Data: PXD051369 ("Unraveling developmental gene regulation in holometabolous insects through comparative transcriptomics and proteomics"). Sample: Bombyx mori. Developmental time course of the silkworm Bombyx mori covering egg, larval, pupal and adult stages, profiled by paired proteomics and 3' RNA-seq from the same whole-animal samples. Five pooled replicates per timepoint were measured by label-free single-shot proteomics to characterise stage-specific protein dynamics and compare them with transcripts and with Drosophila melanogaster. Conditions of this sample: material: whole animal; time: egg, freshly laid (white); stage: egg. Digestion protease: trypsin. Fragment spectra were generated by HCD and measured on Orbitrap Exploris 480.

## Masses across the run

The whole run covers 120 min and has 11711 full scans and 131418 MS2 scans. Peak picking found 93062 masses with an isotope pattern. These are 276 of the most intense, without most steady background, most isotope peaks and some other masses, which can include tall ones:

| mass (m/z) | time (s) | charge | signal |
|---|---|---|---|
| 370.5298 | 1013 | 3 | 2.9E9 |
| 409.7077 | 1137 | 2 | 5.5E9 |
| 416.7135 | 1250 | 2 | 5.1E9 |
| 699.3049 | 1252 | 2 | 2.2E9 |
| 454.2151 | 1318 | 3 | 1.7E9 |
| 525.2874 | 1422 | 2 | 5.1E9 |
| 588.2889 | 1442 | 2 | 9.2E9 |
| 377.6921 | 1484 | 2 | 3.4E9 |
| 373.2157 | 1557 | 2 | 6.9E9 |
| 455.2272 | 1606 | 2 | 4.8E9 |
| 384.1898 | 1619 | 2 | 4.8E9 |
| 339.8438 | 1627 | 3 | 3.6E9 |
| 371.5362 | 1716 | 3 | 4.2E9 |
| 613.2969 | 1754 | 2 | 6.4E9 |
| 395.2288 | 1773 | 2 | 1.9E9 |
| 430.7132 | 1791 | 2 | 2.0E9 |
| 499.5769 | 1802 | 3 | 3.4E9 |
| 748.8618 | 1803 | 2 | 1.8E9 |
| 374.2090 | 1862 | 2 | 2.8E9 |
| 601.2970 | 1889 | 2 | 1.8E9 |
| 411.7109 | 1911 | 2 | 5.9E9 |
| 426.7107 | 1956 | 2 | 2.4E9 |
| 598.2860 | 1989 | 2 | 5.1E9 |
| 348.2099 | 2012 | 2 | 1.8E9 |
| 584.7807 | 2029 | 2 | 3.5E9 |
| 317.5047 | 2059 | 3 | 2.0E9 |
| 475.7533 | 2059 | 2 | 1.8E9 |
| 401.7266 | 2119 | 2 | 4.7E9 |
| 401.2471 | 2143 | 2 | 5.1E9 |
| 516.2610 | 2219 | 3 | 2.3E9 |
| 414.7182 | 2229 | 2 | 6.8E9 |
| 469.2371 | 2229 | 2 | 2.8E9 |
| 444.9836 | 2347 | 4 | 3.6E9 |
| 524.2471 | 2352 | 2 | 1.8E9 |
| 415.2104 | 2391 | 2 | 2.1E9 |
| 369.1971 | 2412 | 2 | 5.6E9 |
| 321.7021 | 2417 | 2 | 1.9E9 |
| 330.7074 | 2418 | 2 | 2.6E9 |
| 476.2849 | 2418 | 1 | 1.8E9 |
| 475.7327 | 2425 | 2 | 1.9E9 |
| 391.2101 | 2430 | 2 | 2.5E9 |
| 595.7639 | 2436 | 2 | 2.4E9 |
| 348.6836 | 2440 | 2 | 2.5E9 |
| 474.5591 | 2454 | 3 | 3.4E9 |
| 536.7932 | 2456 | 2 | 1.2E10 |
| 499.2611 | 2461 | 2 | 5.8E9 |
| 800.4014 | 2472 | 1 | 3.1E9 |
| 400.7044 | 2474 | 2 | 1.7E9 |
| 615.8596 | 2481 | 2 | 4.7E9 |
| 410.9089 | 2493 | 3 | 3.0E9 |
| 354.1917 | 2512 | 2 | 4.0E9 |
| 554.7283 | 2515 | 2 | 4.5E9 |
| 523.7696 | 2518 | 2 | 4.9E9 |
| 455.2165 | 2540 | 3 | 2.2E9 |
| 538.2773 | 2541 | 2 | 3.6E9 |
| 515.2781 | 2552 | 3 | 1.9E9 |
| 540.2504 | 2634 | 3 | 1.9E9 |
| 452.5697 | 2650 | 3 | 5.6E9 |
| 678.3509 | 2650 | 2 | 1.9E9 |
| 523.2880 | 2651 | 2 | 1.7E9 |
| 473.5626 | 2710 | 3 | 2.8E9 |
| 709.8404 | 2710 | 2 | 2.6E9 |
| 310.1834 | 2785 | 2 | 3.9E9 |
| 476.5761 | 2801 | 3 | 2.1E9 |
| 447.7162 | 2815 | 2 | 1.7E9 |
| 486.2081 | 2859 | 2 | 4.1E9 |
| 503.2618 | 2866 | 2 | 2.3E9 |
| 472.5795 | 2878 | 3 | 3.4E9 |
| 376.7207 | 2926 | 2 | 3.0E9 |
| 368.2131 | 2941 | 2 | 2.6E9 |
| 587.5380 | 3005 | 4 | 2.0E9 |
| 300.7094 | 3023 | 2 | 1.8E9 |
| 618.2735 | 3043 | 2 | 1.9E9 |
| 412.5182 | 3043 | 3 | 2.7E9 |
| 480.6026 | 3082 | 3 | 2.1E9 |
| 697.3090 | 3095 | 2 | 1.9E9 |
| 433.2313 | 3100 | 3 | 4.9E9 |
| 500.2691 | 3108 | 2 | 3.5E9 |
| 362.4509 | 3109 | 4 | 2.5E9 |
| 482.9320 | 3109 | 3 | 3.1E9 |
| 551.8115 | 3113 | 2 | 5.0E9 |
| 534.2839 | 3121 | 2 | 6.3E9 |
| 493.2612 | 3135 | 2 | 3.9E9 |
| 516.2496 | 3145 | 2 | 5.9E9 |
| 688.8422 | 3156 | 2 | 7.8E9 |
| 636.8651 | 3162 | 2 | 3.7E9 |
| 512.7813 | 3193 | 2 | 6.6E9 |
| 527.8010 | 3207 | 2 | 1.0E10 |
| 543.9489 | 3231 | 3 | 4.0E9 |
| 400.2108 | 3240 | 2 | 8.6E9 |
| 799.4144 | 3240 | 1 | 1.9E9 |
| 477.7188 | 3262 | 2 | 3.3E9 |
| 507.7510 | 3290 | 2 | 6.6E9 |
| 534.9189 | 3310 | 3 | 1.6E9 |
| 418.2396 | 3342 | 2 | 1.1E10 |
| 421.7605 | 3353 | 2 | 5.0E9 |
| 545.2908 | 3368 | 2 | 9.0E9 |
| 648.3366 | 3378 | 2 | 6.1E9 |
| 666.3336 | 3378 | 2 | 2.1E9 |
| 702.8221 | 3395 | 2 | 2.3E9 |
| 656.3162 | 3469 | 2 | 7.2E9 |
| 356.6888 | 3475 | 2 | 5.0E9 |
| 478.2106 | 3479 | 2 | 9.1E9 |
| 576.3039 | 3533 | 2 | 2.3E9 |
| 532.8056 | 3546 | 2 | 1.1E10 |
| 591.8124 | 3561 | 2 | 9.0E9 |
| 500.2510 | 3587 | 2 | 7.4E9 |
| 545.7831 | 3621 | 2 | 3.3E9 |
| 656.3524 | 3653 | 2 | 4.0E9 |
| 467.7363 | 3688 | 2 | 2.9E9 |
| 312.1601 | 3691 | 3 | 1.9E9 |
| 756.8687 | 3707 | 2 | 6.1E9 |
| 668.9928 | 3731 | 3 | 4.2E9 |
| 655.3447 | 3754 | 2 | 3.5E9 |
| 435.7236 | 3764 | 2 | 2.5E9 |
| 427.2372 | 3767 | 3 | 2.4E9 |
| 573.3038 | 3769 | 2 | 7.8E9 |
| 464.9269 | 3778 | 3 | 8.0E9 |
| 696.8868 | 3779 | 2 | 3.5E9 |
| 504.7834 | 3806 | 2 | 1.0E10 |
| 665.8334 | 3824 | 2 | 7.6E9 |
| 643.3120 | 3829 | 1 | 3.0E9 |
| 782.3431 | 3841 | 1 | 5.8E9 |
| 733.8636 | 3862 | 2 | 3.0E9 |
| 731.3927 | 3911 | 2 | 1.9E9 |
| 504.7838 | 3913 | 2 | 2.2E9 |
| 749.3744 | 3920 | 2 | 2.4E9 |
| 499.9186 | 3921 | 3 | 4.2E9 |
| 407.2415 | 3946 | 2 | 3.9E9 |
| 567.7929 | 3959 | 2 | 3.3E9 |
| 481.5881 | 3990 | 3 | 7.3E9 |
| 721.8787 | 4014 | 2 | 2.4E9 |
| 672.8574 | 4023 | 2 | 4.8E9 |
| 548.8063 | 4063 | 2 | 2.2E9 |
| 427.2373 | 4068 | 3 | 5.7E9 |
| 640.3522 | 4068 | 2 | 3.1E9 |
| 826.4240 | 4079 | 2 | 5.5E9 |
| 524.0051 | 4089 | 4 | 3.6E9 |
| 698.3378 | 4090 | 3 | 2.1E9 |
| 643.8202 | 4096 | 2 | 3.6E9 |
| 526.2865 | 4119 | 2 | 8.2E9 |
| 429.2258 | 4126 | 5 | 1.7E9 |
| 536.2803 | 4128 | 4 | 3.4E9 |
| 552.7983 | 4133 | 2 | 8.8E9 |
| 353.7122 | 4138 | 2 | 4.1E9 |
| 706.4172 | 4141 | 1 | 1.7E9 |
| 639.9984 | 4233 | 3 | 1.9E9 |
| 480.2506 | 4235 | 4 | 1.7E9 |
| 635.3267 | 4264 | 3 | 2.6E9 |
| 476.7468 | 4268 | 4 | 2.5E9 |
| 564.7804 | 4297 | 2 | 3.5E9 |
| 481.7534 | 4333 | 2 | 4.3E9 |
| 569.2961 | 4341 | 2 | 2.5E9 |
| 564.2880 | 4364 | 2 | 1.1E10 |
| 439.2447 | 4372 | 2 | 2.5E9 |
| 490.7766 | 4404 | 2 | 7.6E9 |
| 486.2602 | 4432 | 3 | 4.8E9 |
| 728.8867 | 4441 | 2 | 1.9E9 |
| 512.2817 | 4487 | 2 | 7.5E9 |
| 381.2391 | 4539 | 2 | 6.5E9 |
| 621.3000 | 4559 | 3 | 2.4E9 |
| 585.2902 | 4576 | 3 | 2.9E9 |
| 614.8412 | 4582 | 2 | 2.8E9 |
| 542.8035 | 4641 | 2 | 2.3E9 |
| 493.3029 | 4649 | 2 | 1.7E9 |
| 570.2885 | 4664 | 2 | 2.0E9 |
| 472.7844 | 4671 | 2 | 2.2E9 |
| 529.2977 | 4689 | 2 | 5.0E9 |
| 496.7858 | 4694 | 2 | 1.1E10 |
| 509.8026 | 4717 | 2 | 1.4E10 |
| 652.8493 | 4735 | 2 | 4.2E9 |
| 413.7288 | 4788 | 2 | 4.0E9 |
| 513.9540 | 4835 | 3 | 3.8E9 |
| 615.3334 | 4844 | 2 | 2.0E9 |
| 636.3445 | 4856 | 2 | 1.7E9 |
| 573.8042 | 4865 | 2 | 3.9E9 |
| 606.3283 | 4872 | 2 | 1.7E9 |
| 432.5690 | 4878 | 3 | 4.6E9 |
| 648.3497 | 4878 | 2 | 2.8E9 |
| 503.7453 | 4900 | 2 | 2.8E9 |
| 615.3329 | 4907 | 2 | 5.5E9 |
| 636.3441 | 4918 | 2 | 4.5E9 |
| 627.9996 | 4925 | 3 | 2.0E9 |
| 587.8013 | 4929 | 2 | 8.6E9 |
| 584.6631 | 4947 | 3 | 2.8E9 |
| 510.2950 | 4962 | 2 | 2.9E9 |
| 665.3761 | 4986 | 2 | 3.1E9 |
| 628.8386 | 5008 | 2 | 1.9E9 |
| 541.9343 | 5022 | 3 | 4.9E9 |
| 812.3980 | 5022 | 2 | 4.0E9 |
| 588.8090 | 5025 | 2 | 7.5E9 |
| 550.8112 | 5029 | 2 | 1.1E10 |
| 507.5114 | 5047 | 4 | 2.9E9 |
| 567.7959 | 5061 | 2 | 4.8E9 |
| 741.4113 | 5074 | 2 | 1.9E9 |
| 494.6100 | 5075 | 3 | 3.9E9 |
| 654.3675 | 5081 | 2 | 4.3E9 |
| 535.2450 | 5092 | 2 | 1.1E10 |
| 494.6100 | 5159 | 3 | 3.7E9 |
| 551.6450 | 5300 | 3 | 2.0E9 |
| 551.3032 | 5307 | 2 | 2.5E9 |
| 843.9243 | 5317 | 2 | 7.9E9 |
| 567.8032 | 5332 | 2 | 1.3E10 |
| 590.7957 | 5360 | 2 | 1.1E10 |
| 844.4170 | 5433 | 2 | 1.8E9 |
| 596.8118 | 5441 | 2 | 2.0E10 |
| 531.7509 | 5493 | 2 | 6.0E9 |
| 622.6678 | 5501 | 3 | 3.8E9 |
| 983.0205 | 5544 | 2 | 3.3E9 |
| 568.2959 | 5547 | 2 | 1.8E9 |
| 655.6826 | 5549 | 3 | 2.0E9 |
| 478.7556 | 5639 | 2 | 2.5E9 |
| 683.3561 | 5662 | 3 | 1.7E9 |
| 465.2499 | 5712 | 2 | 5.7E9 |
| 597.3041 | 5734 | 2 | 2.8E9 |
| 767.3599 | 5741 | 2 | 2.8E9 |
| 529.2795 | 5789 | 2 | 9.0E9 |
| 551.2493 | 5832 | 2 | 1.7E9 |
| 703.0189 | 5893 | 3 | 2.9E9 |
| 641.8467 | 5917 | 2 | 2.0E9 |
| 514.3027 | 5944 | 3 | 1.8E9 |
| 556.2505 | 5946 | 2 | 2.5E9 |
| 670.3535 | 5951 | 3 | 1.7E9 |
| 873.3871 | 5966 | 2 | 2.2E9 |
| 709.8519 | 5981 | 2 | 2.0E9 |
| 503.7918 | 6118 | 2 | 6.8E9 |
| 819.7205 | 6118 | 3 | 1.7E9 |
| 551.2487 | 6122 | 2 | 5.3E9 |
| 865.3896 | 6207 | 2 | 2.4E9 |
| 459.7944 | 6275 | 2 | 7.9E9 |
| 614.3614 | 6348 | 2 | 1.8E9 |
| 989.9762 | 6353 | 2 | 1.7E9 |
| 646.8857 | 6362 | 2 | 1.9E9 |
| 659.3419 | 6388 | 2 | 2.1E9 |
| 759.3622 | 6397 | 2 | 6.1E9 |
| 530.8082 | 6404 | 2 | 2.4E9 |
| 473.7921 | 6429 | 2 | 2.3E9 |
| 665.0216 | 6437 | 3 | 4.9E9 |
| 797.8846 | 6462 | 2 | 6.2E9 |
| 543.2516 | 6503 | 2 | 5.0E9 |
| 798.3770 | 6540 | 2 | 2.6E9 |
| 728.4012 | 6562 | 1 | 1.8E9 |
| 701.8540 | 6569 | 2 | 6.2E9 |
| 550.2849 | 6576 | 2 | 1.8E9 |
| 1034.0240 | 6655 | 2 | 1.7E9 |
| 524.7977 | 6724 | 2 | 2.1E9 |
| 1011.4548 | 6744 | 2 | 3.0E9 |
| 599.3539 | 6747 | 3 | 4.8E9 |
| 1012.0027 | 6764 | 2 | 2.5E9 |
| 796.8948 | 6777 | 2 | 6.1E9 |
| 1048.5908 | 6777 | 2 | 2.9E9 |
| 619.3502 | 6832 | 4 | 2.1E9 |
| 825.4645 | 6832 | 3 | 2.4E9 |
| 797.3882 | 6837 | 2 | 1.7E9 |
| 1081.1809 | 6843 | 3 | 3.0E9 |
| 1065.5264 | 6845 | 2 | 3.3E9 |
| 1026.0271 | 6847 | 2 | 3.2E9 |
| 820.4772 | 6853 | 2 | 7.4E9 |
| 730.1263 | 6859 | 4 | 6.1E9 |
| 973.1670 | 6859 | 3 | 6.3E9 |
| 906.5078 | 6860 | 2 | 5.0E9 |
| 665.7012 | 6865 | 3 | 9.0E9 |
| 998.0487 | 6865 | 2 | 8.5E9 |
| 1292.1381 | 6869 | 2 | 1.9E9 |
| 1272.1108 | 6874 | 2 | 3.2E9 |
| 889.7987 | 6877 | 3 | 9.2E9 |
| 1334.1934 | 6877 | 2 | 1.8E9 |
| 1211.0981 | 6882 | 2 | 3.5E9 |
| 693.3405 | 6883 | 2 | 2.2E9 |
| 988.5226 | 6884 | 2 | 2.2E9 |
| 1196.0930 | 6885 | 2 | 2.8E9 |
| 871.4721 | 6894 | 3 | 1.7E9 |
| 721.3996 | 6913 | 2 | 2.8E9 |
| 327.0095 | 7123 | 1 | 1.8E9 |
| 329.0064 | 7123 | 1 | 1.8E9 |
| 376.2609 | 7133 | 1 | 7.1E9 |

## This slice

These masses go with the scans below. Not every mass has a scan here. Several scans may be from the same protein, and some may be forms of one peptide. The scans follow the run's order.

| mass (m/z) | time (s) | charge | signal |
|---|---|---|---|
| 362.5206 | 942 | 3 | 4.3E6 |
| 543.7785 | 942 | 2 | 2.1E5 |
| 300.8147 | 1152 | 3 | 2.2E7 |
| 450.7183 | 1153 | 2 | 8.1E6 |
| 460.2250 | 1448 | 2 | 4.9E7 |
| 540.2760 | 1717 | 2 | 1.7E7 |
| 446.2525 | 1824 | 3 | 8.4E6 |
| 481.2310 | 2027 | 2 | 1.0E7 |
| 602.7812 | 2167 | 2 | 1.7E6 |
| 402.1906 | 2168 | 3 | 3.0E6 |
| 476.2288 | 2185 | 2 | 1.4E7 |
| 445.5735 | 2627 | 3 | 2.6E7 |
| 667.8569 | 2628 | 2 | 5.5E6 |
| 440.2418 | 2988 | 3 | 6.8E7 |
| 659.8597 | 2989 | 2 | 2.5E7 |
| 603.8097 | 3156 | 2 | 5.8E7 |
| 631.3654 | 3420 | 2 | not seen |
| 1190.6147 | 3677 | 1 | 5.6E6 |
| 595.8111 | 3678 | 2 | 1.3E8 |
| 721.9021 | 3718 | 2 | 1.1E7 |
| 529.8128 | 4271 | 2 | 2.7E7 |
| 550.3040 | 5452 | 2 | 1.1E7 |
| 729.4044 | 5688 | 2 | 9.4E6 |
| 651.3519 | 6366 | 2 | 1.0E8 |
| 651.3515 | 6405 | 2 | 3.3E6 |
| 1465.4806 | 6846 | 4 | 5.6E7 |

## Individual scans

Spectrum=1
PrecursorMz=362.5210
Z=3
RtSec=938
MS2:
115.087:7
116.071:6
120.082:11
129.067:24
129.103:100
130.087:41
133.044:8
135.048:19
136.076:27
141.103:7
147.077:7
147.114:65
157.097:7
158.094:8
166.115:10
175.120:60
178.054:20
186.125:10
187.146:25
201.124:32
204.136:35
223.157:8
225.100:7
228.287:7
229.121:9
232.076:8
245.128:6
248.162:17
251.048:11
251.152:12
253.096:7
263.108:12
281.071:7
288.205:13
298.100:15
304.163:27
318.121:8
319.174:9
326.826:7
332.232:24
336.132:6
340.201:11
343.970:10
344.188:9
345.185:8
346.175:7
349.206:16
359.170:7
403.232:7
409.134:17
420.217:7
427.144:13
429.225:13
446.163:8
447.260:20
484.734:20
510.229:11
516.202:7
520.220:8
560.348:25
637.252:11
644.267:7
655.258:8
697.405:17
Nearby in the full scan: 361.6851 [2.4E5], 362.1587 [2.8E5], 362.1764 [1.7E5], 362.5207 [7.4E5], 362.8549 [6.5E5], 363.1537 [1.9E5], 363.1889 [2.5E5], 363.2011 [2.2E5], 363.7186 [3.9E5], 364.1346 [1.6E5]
Interpretation: VEC[Carbamidomethyl]HLDKGK [confident]
Protein: SHSP domain-containing protein (101741436, A0A8R1XGB9)
Peak labels:
147.114  y1
204.136  y2
332.232  y3
447.260  y4
560.348  y5
697.405  y6
349.206  y6 2+
429.225  y7 2+
229.121  b2
129.103  y1-H2O
130.087  y1-NH3
186.125  y2-H2O
340.201  y6-H2O 2+
420.217  y7-H2O 2+
484.734  y8-H2O 2+
201.124  a2
409.134  internal EC[Carbamidomethyl]H-H2O
427.144  internal EC[Carbamidomethyl]H
133.044  imm C(cam)

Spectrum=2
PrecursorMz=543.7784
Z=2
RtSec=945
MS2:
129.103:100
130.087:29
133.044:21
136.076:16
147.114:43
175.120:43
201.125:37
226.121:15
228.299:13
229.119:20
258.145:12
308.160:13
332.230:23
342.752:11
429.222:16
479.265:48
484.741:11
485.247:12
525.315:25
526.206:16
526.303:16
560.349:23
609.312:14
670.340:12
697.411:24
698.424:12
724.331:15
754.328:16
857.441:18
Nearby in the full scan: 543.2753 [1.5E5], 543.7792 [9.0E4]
Interpretation: VEC[Carbamidomethyl]HLDKGK at M+1 [confident]
Protein: SHSP domain-containing protein (101741436, A0A8R1XGB9)
Peak labels:
147.114  y1
332.230  y3
560.349  y5
697.411  y6
857.441  y7
429.222  y7 2+
229.119  b2
526.206  b4
754.328  b6
129.103  y1-H2O
130.087  y1-NH3
484.741  y8-H2O 2+
201.125  a2
133.044  imm C(cam)
485.247  y8-H2O 2+ isotope

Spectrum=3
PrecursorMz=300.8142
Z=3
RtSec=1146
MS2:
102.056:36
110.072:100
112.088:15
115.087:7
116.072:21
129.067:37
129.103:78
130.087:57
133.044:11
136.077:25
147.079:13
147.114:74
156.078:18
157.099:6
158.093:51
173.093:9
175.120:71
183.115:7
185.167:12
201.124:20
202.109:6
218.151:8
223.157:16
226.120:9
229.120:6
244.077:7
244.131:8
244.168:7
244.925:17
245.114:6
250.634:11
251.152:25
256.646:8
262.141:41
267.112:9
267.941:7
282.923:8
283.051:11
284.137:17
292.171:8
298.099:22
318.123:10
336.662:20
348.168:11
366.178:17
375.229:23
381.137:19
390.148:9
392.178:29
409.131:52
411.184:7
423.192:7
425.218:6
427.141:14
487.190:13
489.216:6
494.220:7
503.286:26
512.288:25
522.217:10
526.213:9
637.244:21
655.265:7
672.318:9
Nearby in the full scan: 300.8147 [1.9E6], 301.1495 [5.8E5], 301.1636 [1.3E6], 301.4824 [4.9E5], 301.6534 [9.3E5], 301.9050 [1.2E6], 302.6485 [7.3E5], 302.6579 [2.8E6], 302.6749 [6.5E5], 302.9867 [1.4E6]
Against scan 1, this peptide measures about 185.12 Da lighter. The peaks in common include scan 1's b2 and y1. Moved by the same mass, divided by the ion's charge: that scan's y4 to 262.141 (y2 here), y5 to 375.229 (y3 here), y6 to 512.288 (y4 here), y6 2+ to 256.646 (y4 2+ here), y7 2+ to 336.662 (y5 2+ here).
Interpretation: VEC[Carbamidomethyl]HLDK [confident]
Protein: SHSP domain-containing protein (101741436, A0A8R1XGB9)
Peak labels:
147.114  y1
262.141  y2
375.229  y3
512.288  y4
256.646  y4 2+
672.318  y5
336.662  y5 2+
229.120  b2
526.213  b4
129.103  y1-H2O
130.087  y1-NH3
244.131  y2-H2O
245.114  y2-NH3
392.178  y6-H2O 2+
201.124  a2
366.178  internal HLD
409.131  internal EC[Carbamidomethyl]H-H2O
411.184  internal C[Carbamidomethyl]HL
427.141  internal EC[Carbamidomethyl]H
102.056  imm E
110.072  imm H
133.044  imm C(cam)

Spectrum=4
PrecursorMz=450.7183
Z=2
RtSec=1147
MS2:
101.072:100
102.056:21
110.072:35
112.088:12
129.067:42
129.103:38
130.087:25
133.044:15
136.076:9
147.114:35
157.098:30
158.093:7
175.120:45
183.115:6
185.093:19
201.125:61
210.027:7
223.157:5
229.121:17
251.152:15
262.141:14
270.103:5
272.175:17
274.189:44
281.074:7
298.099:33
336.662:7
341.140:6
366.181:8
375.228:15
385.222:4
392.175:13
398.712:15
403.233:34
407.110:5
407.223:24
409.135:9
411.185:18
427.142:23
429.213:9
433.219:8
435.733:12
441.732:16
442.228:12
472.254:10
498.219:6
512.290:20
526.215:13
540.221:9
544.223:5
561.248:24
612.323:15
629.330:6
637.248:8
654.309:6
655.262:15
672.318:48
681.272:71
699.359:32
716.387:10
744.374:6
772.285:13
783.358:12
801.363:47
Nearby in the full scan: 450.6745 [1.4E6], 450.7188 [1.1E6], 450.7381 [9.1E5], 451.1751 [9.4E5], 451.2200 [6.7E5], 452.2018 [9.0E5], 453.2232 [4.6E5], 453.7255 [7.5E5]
The same neutral mass as scan 3, at another charge and at about the same time. Recurring here: that scan's b2, b4, y1, y2, y3, y4, y5 and y5 2+.
Interpretation: VEC[Carbamidomethyl]HLDK [confident]
Protein: SHSP domain-containing protein (101741436, A0A8R1XGB9)
Peak labels:
147.114  y1
262.141  y2
375.228  y3
512.290  y4
672.318  y5
336.662  y5 2+
801.363  y6
229.121  b2
526.215  b4
129.103  y1-H2O
130.087  y1-NH3
654.309  y5-H2O
783.358  y6-H2O
392.175  y6-H2O 2+
201.125  a2
498.219  a4
366.181  internal HLD
409.135  internal EC[Carbamidomethyl]H-H2O
411.185  internal C[Carbamidomethyl]HL
427.142  internal EC[Carbamidomethyl]H
102.056  imm E
110.072  imm H
133.044  imm C(cam)

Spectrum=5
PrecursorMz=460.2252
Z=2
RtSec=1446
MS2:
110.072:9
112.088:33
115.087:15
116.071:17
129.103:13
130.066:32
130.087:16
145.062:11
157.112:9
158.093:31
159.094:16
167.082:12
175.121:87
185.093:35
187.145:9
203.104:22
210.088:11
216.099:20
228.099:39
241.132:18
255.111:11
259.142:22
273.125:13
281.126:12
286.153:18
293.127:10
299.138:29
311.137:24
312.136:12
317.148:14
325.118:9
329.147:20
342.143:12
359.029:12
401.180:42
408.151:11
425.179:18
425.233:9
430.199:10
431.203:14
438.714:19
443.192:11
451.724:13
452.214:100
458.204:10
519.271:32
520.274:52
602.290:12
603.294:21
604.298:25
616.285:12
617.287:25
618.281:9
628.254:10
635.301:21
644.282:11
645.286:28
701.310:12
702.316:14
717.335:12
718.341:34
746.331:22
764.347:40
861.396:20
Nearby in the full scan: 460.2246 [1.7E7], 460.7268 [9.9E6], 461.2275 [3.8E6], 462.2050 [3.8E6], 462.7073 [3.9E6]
Interpretation: REDGWTR [confident]
Protein: SHSP domain-containing protein (101741436, A0A8R1XGB9)
Peak labels:
175.121  y1
519.271  y4
286.153  b2
401.180  b3
458.204  b4
644.282  b5
158.093  y1-NH3
259.142  y2-NH3
616.285  y5-H2O
112.088  imm R-NH3
159.094  imm W

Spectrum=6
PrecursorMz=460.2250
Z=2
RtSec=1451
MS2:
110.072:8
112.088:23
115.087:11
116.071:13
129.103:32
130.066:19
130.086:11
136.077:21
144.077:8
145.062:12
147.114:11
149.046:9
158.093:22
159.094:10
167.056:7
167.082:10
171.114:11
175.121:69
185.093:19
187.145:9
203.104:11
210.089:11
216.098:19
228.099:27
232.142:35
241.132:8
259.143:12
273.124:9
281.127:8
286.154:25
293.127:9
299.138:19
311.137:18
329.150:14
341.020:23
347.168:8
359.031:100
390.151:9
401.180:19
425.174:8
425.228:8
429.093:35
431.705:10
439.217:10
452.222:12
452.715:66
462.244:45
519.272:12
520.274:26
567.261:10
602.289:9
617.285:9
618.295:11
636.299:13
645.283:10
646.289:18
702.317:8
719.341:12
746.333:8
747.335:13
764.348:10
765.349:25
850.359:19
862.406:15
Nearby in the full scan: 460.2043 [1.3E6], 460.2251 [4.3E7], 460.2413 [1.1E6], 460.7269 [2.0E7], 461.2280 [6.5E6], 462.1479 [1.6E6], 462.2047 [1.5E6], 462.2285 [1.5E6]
The same precursor as scan 5 and at about the same time. Shared peaks include scan 5's b2, b3, y1 and y4.
Interpretation: REDGWTR [probable]
Protein: SHSP domain-containing protein (101741436, A0A8R1XGB9)
Peak labels:
175.121  y1
462.244  y3
519.272  y4
286.154  b2
401.180  b3
158.093  y1-NH3
259.143  y2-NH3
112.088  imm R-NH3
159.094  imm W

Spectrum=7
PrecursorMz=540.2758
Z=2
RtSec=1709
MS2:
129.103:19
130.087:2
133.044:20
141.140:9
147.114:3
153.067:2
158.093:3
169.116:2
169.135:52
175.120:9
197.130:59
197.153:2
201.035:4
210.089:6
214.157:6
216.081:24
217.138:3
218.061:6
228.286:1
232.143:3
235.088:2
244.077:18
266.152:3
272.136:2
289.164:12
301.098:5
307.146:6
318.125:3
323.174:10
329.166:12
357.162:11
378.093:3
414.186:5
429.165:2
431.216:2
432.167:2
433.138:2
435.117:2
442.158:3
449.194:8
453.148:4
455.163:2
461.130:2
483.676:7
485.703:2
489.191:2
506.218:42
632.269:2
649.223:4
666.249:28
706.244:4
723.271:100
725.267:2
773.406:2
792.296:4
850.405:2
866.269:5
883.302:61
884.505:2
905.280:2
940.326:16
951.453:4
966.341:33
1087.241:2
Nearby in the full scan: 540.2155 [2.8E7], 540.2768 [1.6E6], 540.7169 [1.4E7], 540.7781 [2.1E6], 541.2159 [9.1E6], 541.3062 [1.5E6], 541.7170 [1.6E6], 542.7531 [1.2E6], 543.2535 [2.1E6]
Interpretation: KTSIEVDC[Carbamidomethyl]K [possible]
Protein: Cysteine proteinase (A0A8R2C5E0), if the peptide is right
Peak labels:
147.114  y1
307.146  y2
850.405  y7
951.453  y8
773.406  b7
129.103  y1-H2O
130.087  y1-NH3
133.044  imm C(cam)

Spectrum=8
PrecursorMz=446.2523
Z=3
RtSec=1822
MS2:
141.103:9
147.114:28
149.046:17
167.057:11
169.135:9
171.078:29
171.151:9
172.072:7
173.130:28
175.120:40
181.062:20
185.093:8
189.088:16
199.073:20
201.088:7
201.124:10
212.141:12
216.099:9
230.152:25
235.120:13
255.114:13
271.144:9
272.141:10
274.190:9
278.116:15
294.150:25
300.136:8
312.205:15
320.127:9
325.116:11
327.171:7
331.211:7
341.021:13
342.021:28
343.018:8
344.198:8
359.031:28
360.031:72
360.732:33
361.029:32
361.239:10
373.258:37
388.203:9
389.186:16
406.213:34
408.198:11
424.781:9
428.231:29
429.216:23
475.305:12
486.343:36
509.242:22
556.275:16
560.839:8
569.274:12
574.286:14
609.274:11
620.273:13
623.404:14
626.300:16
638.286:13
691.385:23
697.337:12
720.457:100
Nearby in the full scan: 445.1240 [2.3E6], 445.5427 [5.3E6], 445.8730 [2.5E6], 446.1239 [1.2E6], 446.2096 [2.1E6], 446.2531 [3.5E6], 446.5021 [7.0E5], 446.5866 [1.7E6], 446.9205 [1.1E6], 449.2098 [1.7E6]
Interpretation: ESGNTKPHIVVR [confident]
Protein: Cysteine proteinase (A0A8R2C5E0)
Peak labels:
175.120  y1
274.190  y2
373.258  y3
486.343  y4
623.404  y5
312.205  y5 2+
720.457  y6
360.732  y6 2+
424.781  y7 2+
475.305  y8 2+
560.839  y10 2+
199.073  b2-H2O
189.088  a2
344.198  internal NTK
Probably mixed in: KYNYGAETNM[Oxidation]K, charge 3, m/z 445.54; its peaks: y1 147.114, y2 294.150, b3 406.213, y4 509.242, b4 569.274, b5 626.300, y5 638.286, b6 697.337

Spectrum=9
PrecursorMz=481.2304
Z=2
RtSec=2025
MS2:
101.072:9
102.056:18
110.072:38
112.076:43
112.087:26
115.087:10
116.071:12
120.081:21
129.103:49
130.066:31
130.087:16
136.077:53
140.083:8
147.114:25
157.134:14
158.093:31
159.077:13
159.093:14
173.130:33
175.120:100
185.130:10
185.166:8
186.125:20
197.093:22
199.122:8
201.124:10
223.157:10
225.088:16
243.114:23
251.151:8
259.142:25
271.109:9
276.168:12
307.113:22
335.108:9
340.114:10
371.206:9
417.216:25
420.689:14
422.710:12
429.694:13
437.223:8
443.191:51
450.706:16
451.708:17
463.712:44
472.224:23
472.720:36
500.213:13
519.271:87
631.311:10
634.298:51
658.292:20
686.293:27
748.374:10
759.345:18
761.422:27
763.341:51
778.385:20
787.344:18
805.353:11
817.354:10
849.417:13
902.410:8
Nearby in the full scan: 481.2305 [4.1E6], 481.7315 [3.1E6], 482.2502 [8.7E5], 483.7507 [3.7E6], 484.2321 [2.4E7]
Compared with scan 5, this peptide measures about 42.01 Da heavier. The peaks in common include scan 5's y1 and y4. Moved by the same mass: scan 5's b3 to 443.191, b4 to 500.213, b5 to 686.293.
Interpretation: [Acetyl]-REDGWTR [probable]
Protein: SHSP domain-containing protein (101741436, A0A8R1XGB9)
Peak labels:
175.120  y1
276.168  y2
519.271  y4
634.298  y5
763.341  y6
199.122  b1
443.191  b3
500.213  b4
686.293  b5
787.344  b6
158.093  y1-NH3
259.142  y2-NH3
759.345  a6
472.224  p-H2O 2+
472.720  p-NH3 2+
102.056  imm E
112.087  imm R-NH3
159.093  imm W

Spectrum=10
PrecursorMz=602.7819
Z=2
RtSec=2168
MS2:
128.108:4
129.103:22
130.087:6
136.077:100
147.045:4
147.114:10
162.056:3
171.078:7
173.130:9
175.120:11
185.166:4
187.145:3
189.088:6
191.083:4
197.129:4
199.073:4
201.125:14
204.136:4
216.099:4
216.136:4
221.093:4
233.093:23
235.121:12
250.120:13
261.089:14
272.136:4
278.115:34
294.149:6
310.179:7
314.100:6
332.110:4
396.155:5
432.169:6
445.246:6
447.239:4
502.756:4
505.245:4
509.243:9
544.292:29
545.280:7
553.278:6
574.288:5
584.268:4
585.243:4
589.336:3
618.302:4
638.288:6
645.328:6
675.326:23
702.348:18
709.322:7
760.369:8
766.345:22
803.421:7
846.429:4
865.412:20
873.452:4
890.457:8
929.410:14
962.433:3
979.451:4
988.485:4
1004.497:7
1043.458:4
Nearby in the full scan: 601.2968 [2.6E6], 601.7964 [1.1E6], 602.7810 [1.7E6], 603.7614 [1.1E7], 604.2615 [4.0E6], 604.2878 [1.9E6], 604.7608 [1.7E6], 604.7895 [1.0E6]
Interpretation: ESDLTDPHYK [confident]
Protein: Cysteine proteinase (A0A8R2C5E0)
Peak labels:
147.114  y1
310.179  y2
447.239  y3
544.292  y4
760.369  y6
873.452  y7
988.485  y8
332.110  b3
129.103  y1-H2O
130.087  y1-NH3
199.073  b2-H2O
314.100  b3-H2O
189.088  a2
136.077  imm Y
Probably mixed in: YNYGAETNM[Oxidation]K, charge 2, m/z 603.76; its peaks: b2 278.115, y2 294.149, y4 509.243, y5 638.288, y6 709.322, y7 766.345, y8 929.410, y9 1043.458

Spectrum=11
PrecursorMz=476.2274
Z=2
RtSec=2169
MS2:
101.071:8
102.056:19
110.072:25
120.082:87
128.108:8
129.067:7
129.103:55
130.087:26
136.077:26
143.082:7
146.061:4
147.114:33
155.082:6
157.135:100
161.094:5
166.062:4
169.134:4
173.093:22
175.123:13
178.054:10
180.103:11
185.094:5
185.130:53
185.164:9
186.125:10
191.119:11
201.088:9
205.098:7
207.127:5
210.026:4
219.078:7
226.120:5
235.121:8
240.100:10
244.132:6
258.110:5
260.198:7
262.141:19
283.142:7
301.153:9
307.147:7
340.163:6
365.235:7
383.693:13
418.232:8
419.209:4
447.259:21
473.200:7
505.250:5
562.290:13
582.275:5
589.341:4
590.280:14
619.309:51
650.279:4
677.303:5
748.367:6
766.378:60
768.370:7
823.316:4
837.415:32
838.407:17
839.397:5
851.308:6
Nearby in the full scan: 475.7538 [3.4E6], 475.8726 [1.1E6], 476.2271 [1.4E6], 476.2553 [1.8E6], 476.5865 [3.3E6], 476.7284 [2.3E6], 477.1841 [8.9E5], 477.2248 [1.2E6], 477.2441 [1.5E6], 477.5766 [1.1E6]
Interpretation: TSIEVDC[Carbamidomethyl]K [probable]
Protein: Cysteine proteinase (A0A8R2C5E0)
Peak labels:
147.114  y1
307.147  y2
650.279  y5
129.103  y1-H2O
130.087  y1-NH3
161.094  a2
102.056  imm E
Probably mixed in: LAFGDGKDK, charge 2, m/z 475.75; its peaks: b2 185.130, y2 262.141, y4 447.259, y6 619.309, y7 766.378, y8 837.415

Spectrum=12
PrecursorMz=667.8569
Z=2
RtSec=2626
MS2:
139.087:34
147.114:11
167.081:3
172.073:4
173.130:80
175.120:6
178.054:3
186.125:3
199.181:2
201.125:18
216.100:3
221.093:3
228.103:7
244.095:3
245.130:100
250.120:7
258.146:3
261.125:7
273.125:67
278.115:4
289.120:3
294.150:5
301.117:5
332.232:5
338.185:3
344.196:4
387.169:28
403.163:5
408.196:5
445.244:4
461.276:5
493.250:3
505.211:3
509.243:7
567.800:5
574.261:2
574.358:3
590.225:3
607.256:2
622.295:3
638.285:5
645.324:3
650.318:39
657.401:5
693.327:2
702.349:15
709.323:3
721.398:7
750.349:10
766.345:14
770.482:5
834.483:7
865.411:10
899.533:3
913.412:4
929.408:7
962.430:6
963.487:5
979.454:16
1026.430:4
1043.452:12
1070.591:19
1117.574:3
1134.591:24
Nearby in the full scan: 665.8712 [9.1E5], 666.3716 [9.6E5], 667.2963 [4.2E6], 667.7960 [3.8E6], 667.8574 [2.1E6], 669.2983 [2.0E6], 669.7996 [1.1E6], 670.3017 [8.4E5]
Interpretation: TVGNEIM[Oxidation]IEGKK [confident]
Protein: SHSP domain-containing protein (101741436, A0A8R1XGB9)
Peak labels:
147.114  y1
332.232  y3
461.276  y4
574.358  y5
721.398  y6
834.483  y7
1134.591  y10
567.800  y10 2+
201.125  b2
258.146  b3
657.401  y6-CH4SO
770.482  y7-CH4SO
899.533  y8-CH4SO
1070.591  y10-CH4SO
1117.574  y10-NH3
173.130  a2
301.117  internal GNE

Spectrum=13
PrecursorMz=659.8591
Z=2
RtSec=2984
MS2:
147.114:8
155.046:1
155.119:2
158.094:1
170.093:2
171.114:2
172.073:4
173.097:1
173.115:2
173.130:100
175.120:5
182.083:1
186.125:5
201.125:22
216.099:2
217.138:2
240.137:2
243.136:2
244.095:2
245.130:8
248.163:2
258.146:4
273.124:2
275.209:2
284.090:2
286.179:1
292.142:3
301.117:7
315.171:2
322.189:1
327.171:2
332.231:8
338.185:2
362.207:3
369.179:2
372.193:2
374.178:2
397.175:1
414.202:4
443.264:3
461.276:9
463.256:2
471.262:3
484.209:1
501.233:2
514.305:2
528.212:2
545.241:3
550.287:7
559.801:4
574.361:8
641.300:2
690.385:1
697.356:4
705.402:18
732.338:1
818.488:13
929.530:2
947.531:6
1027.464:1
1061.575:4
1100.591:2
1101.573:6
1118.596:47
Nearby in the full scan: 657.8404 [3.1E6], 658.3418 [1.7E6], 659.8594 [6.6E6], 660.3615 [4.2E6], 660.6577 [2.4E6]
Relative to scan 12, this peptide measures about 16.00 Da lighter. Recurring here: scan 12's b2, b3, y1, y3, y4 and y5. Shifted by that mass, divided by the ion's charge: scan 12's y6 to 705.402, y7 to 818.488, y10 to 1118.596, y10 2+ to 559.801.
Interpretation: TVGNEIMIEGKK [confident]
Protein: SHSP domain-containing protein (101741436, A0A8R1XGB9)
Peak labels:
147.114  y1
275.209  y2
332.231  y3
461.276  y4
574.361  y5
705.402  y6
818.488  y7
947.531  y8
1061.575  y9
1118.596  y10
559.801  y10 2+
201.125  b2
258.146  b3
372.193  b4
501.233  b5
443.264  y4-H2O
1100.591  y10-H2O
1101.573  y10-NH3
240.137  b3-H2O
484.209  b5-NH3
173.130  a2
172.073  internal GN
186.125  internal GK
216.099  internal NE-CO
243.136  internal EI
244.095  internal NE
301.117  internal GNE
315.171  internal EGK
374.178  internal EIM
414.202  internal GNEI

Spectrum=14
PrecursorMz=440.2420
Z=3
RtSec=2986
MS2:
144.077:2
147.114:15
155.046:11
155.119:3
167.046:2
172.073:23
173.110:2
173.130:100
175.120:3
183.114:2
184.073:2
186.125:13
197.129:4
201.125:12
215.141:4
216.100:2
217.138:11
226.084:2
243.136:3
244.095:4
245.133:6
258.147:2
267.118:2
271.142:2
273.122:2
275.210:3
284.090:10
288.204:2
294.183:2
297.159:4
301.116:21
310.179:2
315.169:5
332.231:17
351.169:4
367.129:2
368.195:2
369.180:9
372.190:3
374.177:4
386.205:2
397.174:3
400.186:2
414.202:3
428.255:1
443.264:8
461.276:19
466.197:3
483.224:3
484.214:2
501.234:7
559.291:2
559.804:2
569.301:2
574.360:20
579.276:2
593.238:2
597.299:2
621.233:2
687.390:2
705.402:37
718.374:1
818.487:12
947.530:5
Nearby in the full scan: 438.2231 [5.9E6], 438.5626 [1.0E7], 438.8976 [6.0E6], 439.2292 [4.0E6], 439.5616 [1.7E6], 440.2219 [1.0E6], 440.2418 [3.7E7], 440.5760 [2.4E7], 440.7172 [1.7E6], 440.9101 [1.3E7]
The same neutral mass as scan 13, at another charge and at about the same time. Shared peaks include that scan's y2, y3, y4, y5, y6, y7, y8 and y10 2+.
Interpretation: TVGNEIMIEGKK [confident]
Protein: SHSP domain-containing protein (101741436, A0A8R1XGB9)
Peak labels:
147.114  y1
275.210  y2
332.231  y3
461.276  y4
574.360  y5
705.402  y6
818.487  y7
947.530  y8
559.804  y10 2+
201.125  b2
258.147  b3
372.190  b4
501.234  b5
443.264  y4-H2O
687.390  y6-H2O
183.114  b2-H2O
483.224  b5-H2O
173.130  a2
144.077  internal GN-CO
172.073  internal GN
186.125  internal GK
215.141  internal EI-CO
216.100  internal NE-CO
217.138  internal IM-CO
226.084  internal NE-H2O
243.136  internal EI
244.095  internal NE
245.133  internal IM
271.142  internal VGN
297.159  internal EGK-H2O
301.116  internal GNE
315.169  internal EGK
374.177  internal EIM
400.186  internal VGNE
414.202  internal GNEI
428.255  internal IEGK

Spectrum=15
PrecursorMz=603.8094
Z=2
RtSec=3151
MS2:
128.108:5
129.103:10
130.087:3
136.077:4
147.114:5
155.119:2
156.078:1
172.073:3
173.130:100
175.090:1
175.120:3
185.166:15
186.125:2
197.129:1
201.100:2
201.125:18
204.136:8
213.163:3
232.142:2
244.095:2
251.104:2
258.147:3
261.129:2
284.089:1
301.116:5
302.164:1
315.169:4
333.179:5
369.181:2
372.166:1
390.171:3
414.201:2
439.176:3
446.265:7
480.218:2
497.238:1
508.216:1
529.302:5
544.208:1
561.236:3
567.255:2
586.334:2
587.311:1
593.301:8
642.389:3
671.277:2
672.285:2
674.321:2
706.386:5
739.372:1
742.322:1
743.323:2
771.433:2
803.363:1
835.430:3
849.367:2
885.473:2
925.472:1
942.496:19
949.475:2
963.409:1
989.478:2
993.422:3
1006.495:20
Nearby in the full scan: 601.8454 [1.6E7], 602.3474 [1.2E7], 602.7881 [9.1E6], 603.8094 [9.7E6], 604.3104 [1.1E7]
Relative to scan 12, this peptide measures about 128.10 Da lighter. The peaks in common include that scan's b2, b3 and y1. Moved by the same mass: scan 12's y3 to 204.136 (y2 here), y4 to 333.179 (y3 here), y5 to 446.265 (y4 here), y6 to 593.301 (y5 here), y7 to 706.386 (y6 here).
Interpretation: TVGNEIM[Oxidation]IEGK [confident]
Protein: SHSP domain-containing protein (101741436, A0A8R1XGB9)
Peak labels:
147.114  y1
204.136  y2
333.179  y3
446.265  y4
593.301  y5
706.386  y6
835.430  y7
949.475  y8
1006.495  y9
201.125  b2
258.147  b3
129.103  y1-H2O
130.087  y1-NH3
186.125  y2-H2O
315.169  y3-H2O
529.302  y5-CH4SO
642.389  y6-CH4SO
771.433  y7-CH4SO
885.473  y8-CH4SO
942.496  y9-CH4SO
173.130  a2
172.073  internal GN
244.095  internal NE
261.129  internal IM[Oxidation]
301.116  internal GNE
390.171  internal EIM[Oxidation]
414.201  internal GNEI

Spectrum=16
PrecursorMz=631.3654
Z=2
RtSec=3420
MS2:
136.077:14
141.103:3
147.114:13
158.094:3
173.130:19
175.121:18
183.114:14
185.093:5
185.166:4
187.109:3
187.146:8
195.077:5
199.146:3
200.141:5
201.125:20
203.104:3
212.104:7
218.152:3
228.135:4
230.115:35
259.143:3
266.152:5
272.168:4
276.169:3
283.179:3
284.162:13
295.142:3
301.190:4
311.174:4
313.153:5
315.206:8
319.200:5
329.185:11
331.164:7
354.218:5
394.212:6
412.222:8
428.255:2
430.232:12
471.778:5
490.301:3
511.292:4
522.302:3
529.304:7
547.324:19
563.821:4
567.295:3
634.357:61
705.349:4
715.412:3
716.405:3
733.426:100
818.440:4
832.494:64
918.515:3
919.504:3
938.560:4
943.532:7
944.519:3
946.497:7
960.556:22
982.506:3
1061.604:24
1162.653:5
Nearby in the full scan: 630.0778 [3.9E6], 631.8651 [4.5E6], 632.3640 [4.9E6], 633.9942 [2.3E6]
Interpretation: VTTQVVSGTLTR [confident]
Protein: Cysteine proteinase (A0A8R2C5E0)
Peak labels:
175.121  y1
276.169  y2
490.301  y4
547.324  y5
634.357  y6
733.426  y7
832.494  y8
960.556  y9
1061.604  y10
1162.653  y11
201.125  b2
430.232  b4
529.304  b5
158.094  y1-NH3
259.143  y2-NH3
716.405  y7-NH3
943.532  y9-NH3
471.778  y9-H2O 2+
522.302  y10-H2O 2+
183.114  b2-H2O
284.162  b3-H2O
412.222  b4-H2O
511.292  b5-H2O
173.130  a2
185.093  internal TT-H2O
187.109  internal VS
199.146  internal VV
200.141  internal QV-CO
203.104  internal TT
212.104  internal TQ-H2O
228.135  internal QV
230.115  internal TQ
311.174  internal TQV-H2O
313.153  internal TTQ-H2O
329.185  internal TQV
331.164  internal TTQ
428.255  internal TQVV

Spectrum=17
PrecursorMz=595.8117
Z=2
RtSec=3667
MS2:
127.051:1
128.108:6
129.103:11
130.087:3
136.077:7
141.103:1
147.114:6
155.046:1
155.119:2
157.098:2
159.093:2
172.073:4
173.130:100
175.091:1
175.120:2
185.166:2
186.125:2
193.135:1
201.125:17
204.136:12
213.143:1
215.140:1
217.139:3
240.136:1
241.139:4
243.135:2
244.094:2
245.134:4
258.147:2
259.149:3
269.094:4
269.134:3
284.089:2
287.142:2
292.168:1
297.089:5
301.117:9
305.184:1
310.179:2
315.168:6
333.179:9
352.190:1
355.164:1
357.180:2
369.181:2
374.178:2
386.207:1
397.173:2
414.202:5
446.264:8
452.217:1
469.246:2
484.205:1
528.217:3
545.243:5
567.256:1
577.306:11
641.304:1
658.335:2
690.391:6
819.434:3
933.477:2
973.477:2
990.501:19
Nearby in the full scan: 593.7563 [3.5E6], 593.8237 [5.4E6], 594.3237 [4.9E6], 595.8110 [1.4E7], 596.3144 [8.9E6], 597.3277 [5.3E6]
Compared with scan 15, this peptide measures about 16.00 Da lighter. Recurring here: scan 15's b2, b3, y1, y2, y3 and y4. Shifted by that mass: that scan's y5 to 577.306, y6 to 690.391, y7 to 819.434, y8 to 933.477, y9 to 990.501.
Interpretation: TVGNEIMIEGK [confident]
Protein: SHSP domain-containing protein (101741436, A0A8R1XGB9)
Peak labels:
147.114  y1
204.136  y2
333.179  y3
446.264  y4
577.306  y5
690.391  y6
819.434  y7
933.477  y8
990.501  y9
201.125  b2
258.147  b3
129.103  y1-H2O
130.087  y1-NH3
186.125  y2-H2O
315.168  y3-H2O
973.477  y9-NH3
240.136  b3-H2O
355.164  b4-NH3
484.205  b5-NH3
173.130  a2
157.098  internal VG
172.073  internal GN
215.140  internal EI-CO
217.139  internal IM-CO
243.135  internal EI
244.094  internal NE
245.134  internal IM
301.117  internal GNE
357.180  internal NEI
374.178  internal EIM
414.202  internal GNEI

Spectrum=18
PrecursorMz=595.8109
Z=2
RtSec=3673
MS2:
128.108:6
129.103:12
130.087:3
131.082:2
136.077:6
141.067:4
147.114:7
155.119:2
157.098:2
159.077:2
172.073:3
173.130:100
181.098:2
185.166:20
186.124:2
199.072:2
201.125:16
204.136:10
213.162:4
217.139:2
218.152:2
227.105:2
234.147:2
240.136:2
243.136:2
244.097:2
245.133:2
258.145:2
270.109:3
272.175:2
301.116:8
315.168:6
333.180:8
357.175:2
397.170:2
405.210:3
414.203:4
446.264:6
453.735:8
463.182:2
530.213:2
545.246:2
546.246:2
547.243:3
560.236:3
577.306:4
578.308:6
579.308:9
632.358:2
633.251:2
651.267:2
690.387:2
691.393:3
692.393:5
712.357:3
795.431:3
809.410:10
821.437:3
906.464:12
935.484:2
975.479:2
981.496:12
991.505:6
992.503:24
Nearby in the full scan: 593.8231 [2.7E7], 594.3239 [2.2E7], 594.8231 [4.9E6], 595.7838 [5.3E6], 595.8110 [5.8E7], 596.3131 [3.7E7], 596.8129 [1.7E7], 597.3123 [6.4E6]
Same precursor as scan 17 and at about the same time. Recurring here: that scan's b2, b3, y1, y2, y3, y4, y5 and y6.
Interpretation: TVGNEIMIEGK [confident]
Protein: SHSP domain-containing protein (101741436, A0A8R1XGB9)
Peak labels:
147.114  y1
204.136  y2
333.180  y3
446.264  y4
577.306  y5
690.387  y6
201.125  b2
258.145  b3
129.103  y1-H2O
130.087  y1-NH3
186.124  y2-H2O
315.168  y3-H2O
240.136  b3-H2O
173.130  a2
157.098  internal VG
172.073  internal GN
217.139  internal IM-CO
243.136  internal EI
244.097  internal NE
245.133  internal IM
301.116  internal GNE
414.203  internal GNEI

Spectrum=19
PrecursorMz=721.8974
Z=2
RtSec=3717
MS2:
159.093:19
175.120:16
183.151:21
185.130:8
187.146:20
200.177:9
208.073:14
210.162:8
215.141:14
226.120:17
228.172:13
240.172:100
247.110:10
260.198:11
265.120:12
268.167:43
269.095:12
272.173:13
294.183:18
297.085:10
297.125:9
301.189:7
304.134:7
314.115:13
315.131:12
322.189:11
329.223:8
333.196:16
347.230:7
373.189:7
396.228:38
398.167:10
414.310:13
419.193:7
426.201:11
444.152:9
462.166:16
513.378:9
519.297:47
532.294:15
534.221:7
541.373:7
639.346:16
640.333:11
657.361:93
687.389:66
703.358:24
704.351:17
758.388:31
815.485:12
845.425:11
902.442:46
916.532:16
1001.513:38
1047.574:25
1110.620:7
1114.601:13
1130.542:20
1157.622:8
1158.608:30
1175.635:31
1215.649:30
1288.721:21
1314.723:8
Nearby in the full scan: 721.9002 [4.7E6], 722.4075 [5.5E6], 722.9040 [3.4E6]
Interpretation: unidentified

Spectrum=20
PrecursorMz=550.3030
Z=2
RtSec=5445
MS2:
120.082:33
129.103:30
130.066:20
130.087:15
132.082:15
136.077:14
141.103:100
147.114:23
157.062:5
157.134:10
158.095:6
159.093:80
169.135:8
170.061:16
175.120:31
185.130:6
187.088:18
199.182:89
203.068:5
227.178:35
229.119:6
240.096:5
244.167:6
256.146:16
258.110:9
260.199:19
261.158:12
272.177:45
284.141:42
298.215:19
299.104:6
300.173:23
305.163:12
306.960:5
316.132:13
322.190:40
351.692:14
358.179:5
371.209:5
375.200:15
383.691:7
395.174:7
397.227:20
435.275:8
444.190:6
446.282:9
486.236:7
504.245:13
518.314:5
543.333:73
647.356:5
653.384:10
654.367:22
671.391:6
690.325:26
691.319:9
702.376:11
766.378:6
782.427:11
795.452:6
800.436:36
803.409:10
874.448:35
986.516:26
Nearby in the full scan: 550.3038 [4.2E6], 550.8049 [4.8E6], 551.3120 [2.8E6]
Interpretation: IWEQPWLK [confident]
Protein: Cysteine proteinase (A0A8R2C5E0)
Peak labels:
147.114  y1
260.199  y2
446.282  y3
543.333  y4
671.391  y5
800.436  y6
986.516  y7
300.173  b2
129.103  y1-H2O
130.087  y1-NH3
654.367  y5-NH3
782.427  y6-H2O
272.177  a2
397.227  internal PWL
444.190  internal WEQ
159.093  imm W
Probably mixed in: LIALWENNK, charge 2, m/z 550.81; its peaks: b2 227.178, y2 261.158, b3 298.215, y3 375.200, y4 504.245, y5 690.325, y6 803.409, y7 874.448

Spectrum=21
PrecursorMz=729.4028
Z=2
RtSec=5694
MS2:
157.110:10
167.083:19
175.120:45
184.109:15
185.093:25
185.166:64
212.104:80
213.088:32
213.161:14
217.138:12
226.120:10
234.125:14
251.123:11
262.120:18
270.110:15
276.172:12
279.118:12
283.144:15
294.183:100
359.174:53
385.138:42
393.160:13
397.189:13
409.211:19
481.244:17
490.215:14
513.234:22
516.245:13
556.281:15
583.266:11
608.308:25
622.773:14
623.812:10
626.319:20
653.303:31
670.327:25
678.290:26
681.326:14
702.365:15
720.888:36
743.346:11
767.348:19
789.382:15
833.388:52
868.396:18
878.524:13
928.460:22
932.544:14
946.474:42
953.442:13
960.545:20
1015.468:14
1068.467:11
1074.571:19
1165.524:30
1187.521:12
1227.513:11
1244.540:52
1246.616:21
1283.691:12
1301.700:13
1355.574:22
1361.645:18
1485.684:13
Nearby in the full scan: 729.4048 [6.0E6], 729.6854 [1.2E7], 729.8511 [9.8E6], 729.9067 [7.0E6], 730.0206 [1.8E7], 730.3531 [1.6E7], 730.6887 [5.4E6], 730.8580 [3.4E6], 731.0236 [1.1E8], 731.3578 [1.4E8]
Interpretation: RFLLPEGFPPER [probable]
Protein: SHSP domain-containing protein (101741436, A0A8R1XGB9)
Peak labels:
175.120  y1
702.365  y6
928.460  y8
1301.700  y11
960.545  b8
1283.691  b11
157.110  y1-H2O
481.244  y4-NH3
932.544  a8
720.888  p-NH3 2+

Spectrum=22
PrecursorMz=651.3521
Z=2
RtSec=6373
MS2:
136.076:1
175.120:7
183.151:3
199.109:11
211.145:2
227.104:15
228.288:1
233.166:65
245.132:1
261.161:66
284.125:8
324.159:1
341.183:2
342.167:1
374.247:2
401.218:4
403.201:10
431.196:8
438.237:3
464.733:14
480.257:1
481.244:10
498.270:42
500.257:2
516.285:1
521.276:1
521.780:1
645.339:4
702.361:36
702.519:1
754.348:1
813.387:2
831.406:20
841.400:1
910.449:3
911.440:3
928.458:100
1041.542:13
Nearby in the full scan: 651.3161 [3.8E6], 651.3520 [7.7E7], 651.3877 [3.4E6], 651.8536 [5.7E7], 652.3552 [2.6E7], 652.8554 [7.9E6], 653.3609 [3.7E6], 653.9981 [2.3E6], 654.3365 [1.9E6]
Relative to scan 21, this peptide measures about 156.10 Da lighter. The peaks in common include that scan's y1, y6 and y8.
Interpretation: FLLPEGFPPER [confident]
Protein: SHSP domain-containing protein (101741436, A0A8R1XGB9)
Peak labels:
175.120  y1
401.218  y3
498.270  y4
645.339  y5
702.361  y6
831.406  y7
928.458  y8
464.733  y8 2+
1041.542  y9
521.276  y9 2+
261.161  b2
374.247  b3
480.257  y4-H2O
481.244  y4-NH3
813.387  y7-H2O
910.449  y8-H2O
911.440  y8-NH3
233.166  a2
183.151  internal LP-CO
199.109  internal PE-CO
211.145  internal LP
227.104  internal PE
245.132  internal FP
284.125  internal PEG
324.159  internal PPE
431.196  internal PEGF
521.780  y9 2+ isotope

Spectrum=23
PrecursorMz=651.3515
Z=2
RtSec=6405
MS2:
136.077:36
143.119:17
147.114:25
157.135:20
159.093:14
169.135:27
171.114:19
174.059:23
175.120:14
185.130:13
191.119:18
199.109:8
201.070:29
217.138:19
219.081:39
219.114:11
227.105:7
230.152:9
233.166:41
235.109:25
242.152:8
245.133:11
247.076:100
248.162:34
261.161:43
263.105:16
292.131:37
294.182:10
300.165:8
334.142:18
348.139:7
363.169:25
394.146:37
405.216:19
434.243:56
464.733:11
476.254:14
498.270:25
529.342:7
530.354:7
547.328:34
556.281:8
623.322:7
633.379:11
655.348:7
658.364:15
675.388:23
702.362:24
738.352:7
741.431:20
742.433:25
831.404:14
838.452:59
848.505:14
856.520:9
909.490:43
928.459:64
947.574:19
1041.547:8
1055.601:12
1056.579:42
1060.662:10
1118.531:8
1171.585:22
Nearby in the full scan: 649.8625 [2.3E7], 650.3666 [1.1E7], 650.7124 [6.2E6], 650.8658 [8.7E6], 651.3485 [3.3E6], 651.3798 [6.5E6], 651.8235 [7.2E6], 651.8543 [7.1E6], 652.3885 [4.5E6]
Same precursor as scan 22. Shared peaks include scan 22's b2, y1, y4, y6, y7, y8, y8 2+ and y9.
Interpretation: FLLPEGFPPER [confident]
Protein: SHSP domain-containing protein (101741436, A0A8R1XGB9)
Peak labels:
175.120  y1
498.270  y4
702.362  y6
831.404  y7
928.459  y8
464.733  y8 2+
1041.547  y9
261.161  b2
233.166  a2

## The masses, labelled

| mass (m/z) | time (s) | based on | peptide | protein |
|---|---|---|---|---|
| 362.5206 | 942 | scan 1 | VEC[Carbamidomethyl]HLDKGK | SHSP domain-containing protein (A0A8R1XGB9) |
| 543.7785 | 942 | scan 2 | VEC[Carbamidomethyl]HLDKGK at M+1 | SHSP domain-containing protein (A0A8R1XGB9) |
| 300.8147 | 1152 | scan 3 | VEC[Carbamidomethyl]HLDK | SHSP domain-containing protein (A0A8R1XGB9) |
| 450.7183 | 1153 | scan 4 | VEC[Carbamidomethyl]HLDK | SHSP domain-containing protein (A0A8R1XGB9) |
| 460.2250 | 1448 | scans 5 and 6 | REDGWTR | SHSP domain-containing protein (A0A8R1XGB9) |
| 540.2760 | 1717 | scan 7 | KTSIEVDC[Carbamidomethyl]K (only a guess) | Cysteine proteinase (A0A8R2C5E0), if the peptide is right |
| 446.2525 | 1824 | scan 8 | ESGNTKPHIVVR | Cysteine proteinase (A0A8R2C5E0) |
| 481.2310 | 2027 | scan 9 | [Acetyl]-REDGWTR | SHSP domain-containing protein (A0A8R1XGB9) |
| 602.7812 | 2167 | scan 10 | ESDLTDPHYK | Cysteine proteinase (A0A8R2C5E0) |
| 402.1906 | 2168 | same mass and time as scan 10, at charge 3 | ESDLTDPHYK | Cysteine proteinase (A0A8R2C5E0) |
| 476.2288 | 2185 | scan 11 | TSIEVDC[Carbamidomethyl]K | Cysteine proteinase (A0A8R2C5E0) |
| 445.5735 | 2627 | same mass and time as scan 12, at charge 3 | TVGNEIM[Oxidation]IEGKK | SHSP domain-containing protein (A0A8R1XGB9) |
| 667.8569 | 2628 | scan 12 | TVGNEIM[Oxidation]IEGKK | SHSP domain-containing protein (A0A8R1XGB9) |
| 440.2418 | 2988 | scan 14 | TVGNEIMIEGKK | SHSP domain-containing protein (A0A8R1XGB9) |
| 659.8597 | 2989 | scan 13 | TVGNEIMIEGKK | SHSP domain-containing protein (A0A8R1XGB9) |
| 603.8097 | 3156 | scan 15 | TVGNEIM[Oxidation]IEGK | SHSP domain-containing protein (A0A8R1XGB9) |
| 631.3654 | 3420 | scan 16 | VTTQVVSGTLTR | Cysteine proteinase (A0A8R2C5E0) |
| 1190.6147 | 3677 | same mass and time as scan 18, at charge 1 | TVGNEIMIEGK | SHSP domain-containing protein (A0A8R1XGB9) |
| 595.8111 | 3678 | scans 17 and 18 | TVGNEIMIEGK | SHSP domain-containing protein (A0A8R1XGB9) |
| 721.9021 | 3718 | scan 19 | unassigned | - |
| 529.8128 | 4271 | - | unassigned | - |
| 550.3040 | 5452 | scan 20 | IWEQPWLK | Cysteine proteinase (A0A8R2C5E0) |
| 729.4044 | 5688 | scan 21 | RFLLPEGFPPER | SHSP domain-containing protein (A0A8R1XGB9) |
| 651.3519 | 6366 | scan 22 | FLLPEGFPPER | SHSP domain-containing protein (A0A8R1XGB9) |
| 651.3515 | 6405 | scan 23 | FLLPEGFPPER | SHSP domain-containing protein (A0A8R1XGB9) |
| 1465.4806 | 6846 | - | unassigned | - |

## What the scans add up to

- Scans 1, 2, 3, 4, 5, 6, 9, 12, 13, 14, 15, 17, 18, 21, 22 and 23: 7 peptides of SHSP domain-containing protein (101741436, A0A8R1XGB9). These scans cover residues 91-102, 106-112 and 118-138 of its 167 residues.
- Scans 8, 10, 11, 16 and 20: 5 peptides of Cysteine proteinase (A0A8R2C5E0). These scans cover residues 888-897, 910-921, 925-936, 956-963 and 965-972 of its 1999 residues. Scan 7 may belong here too.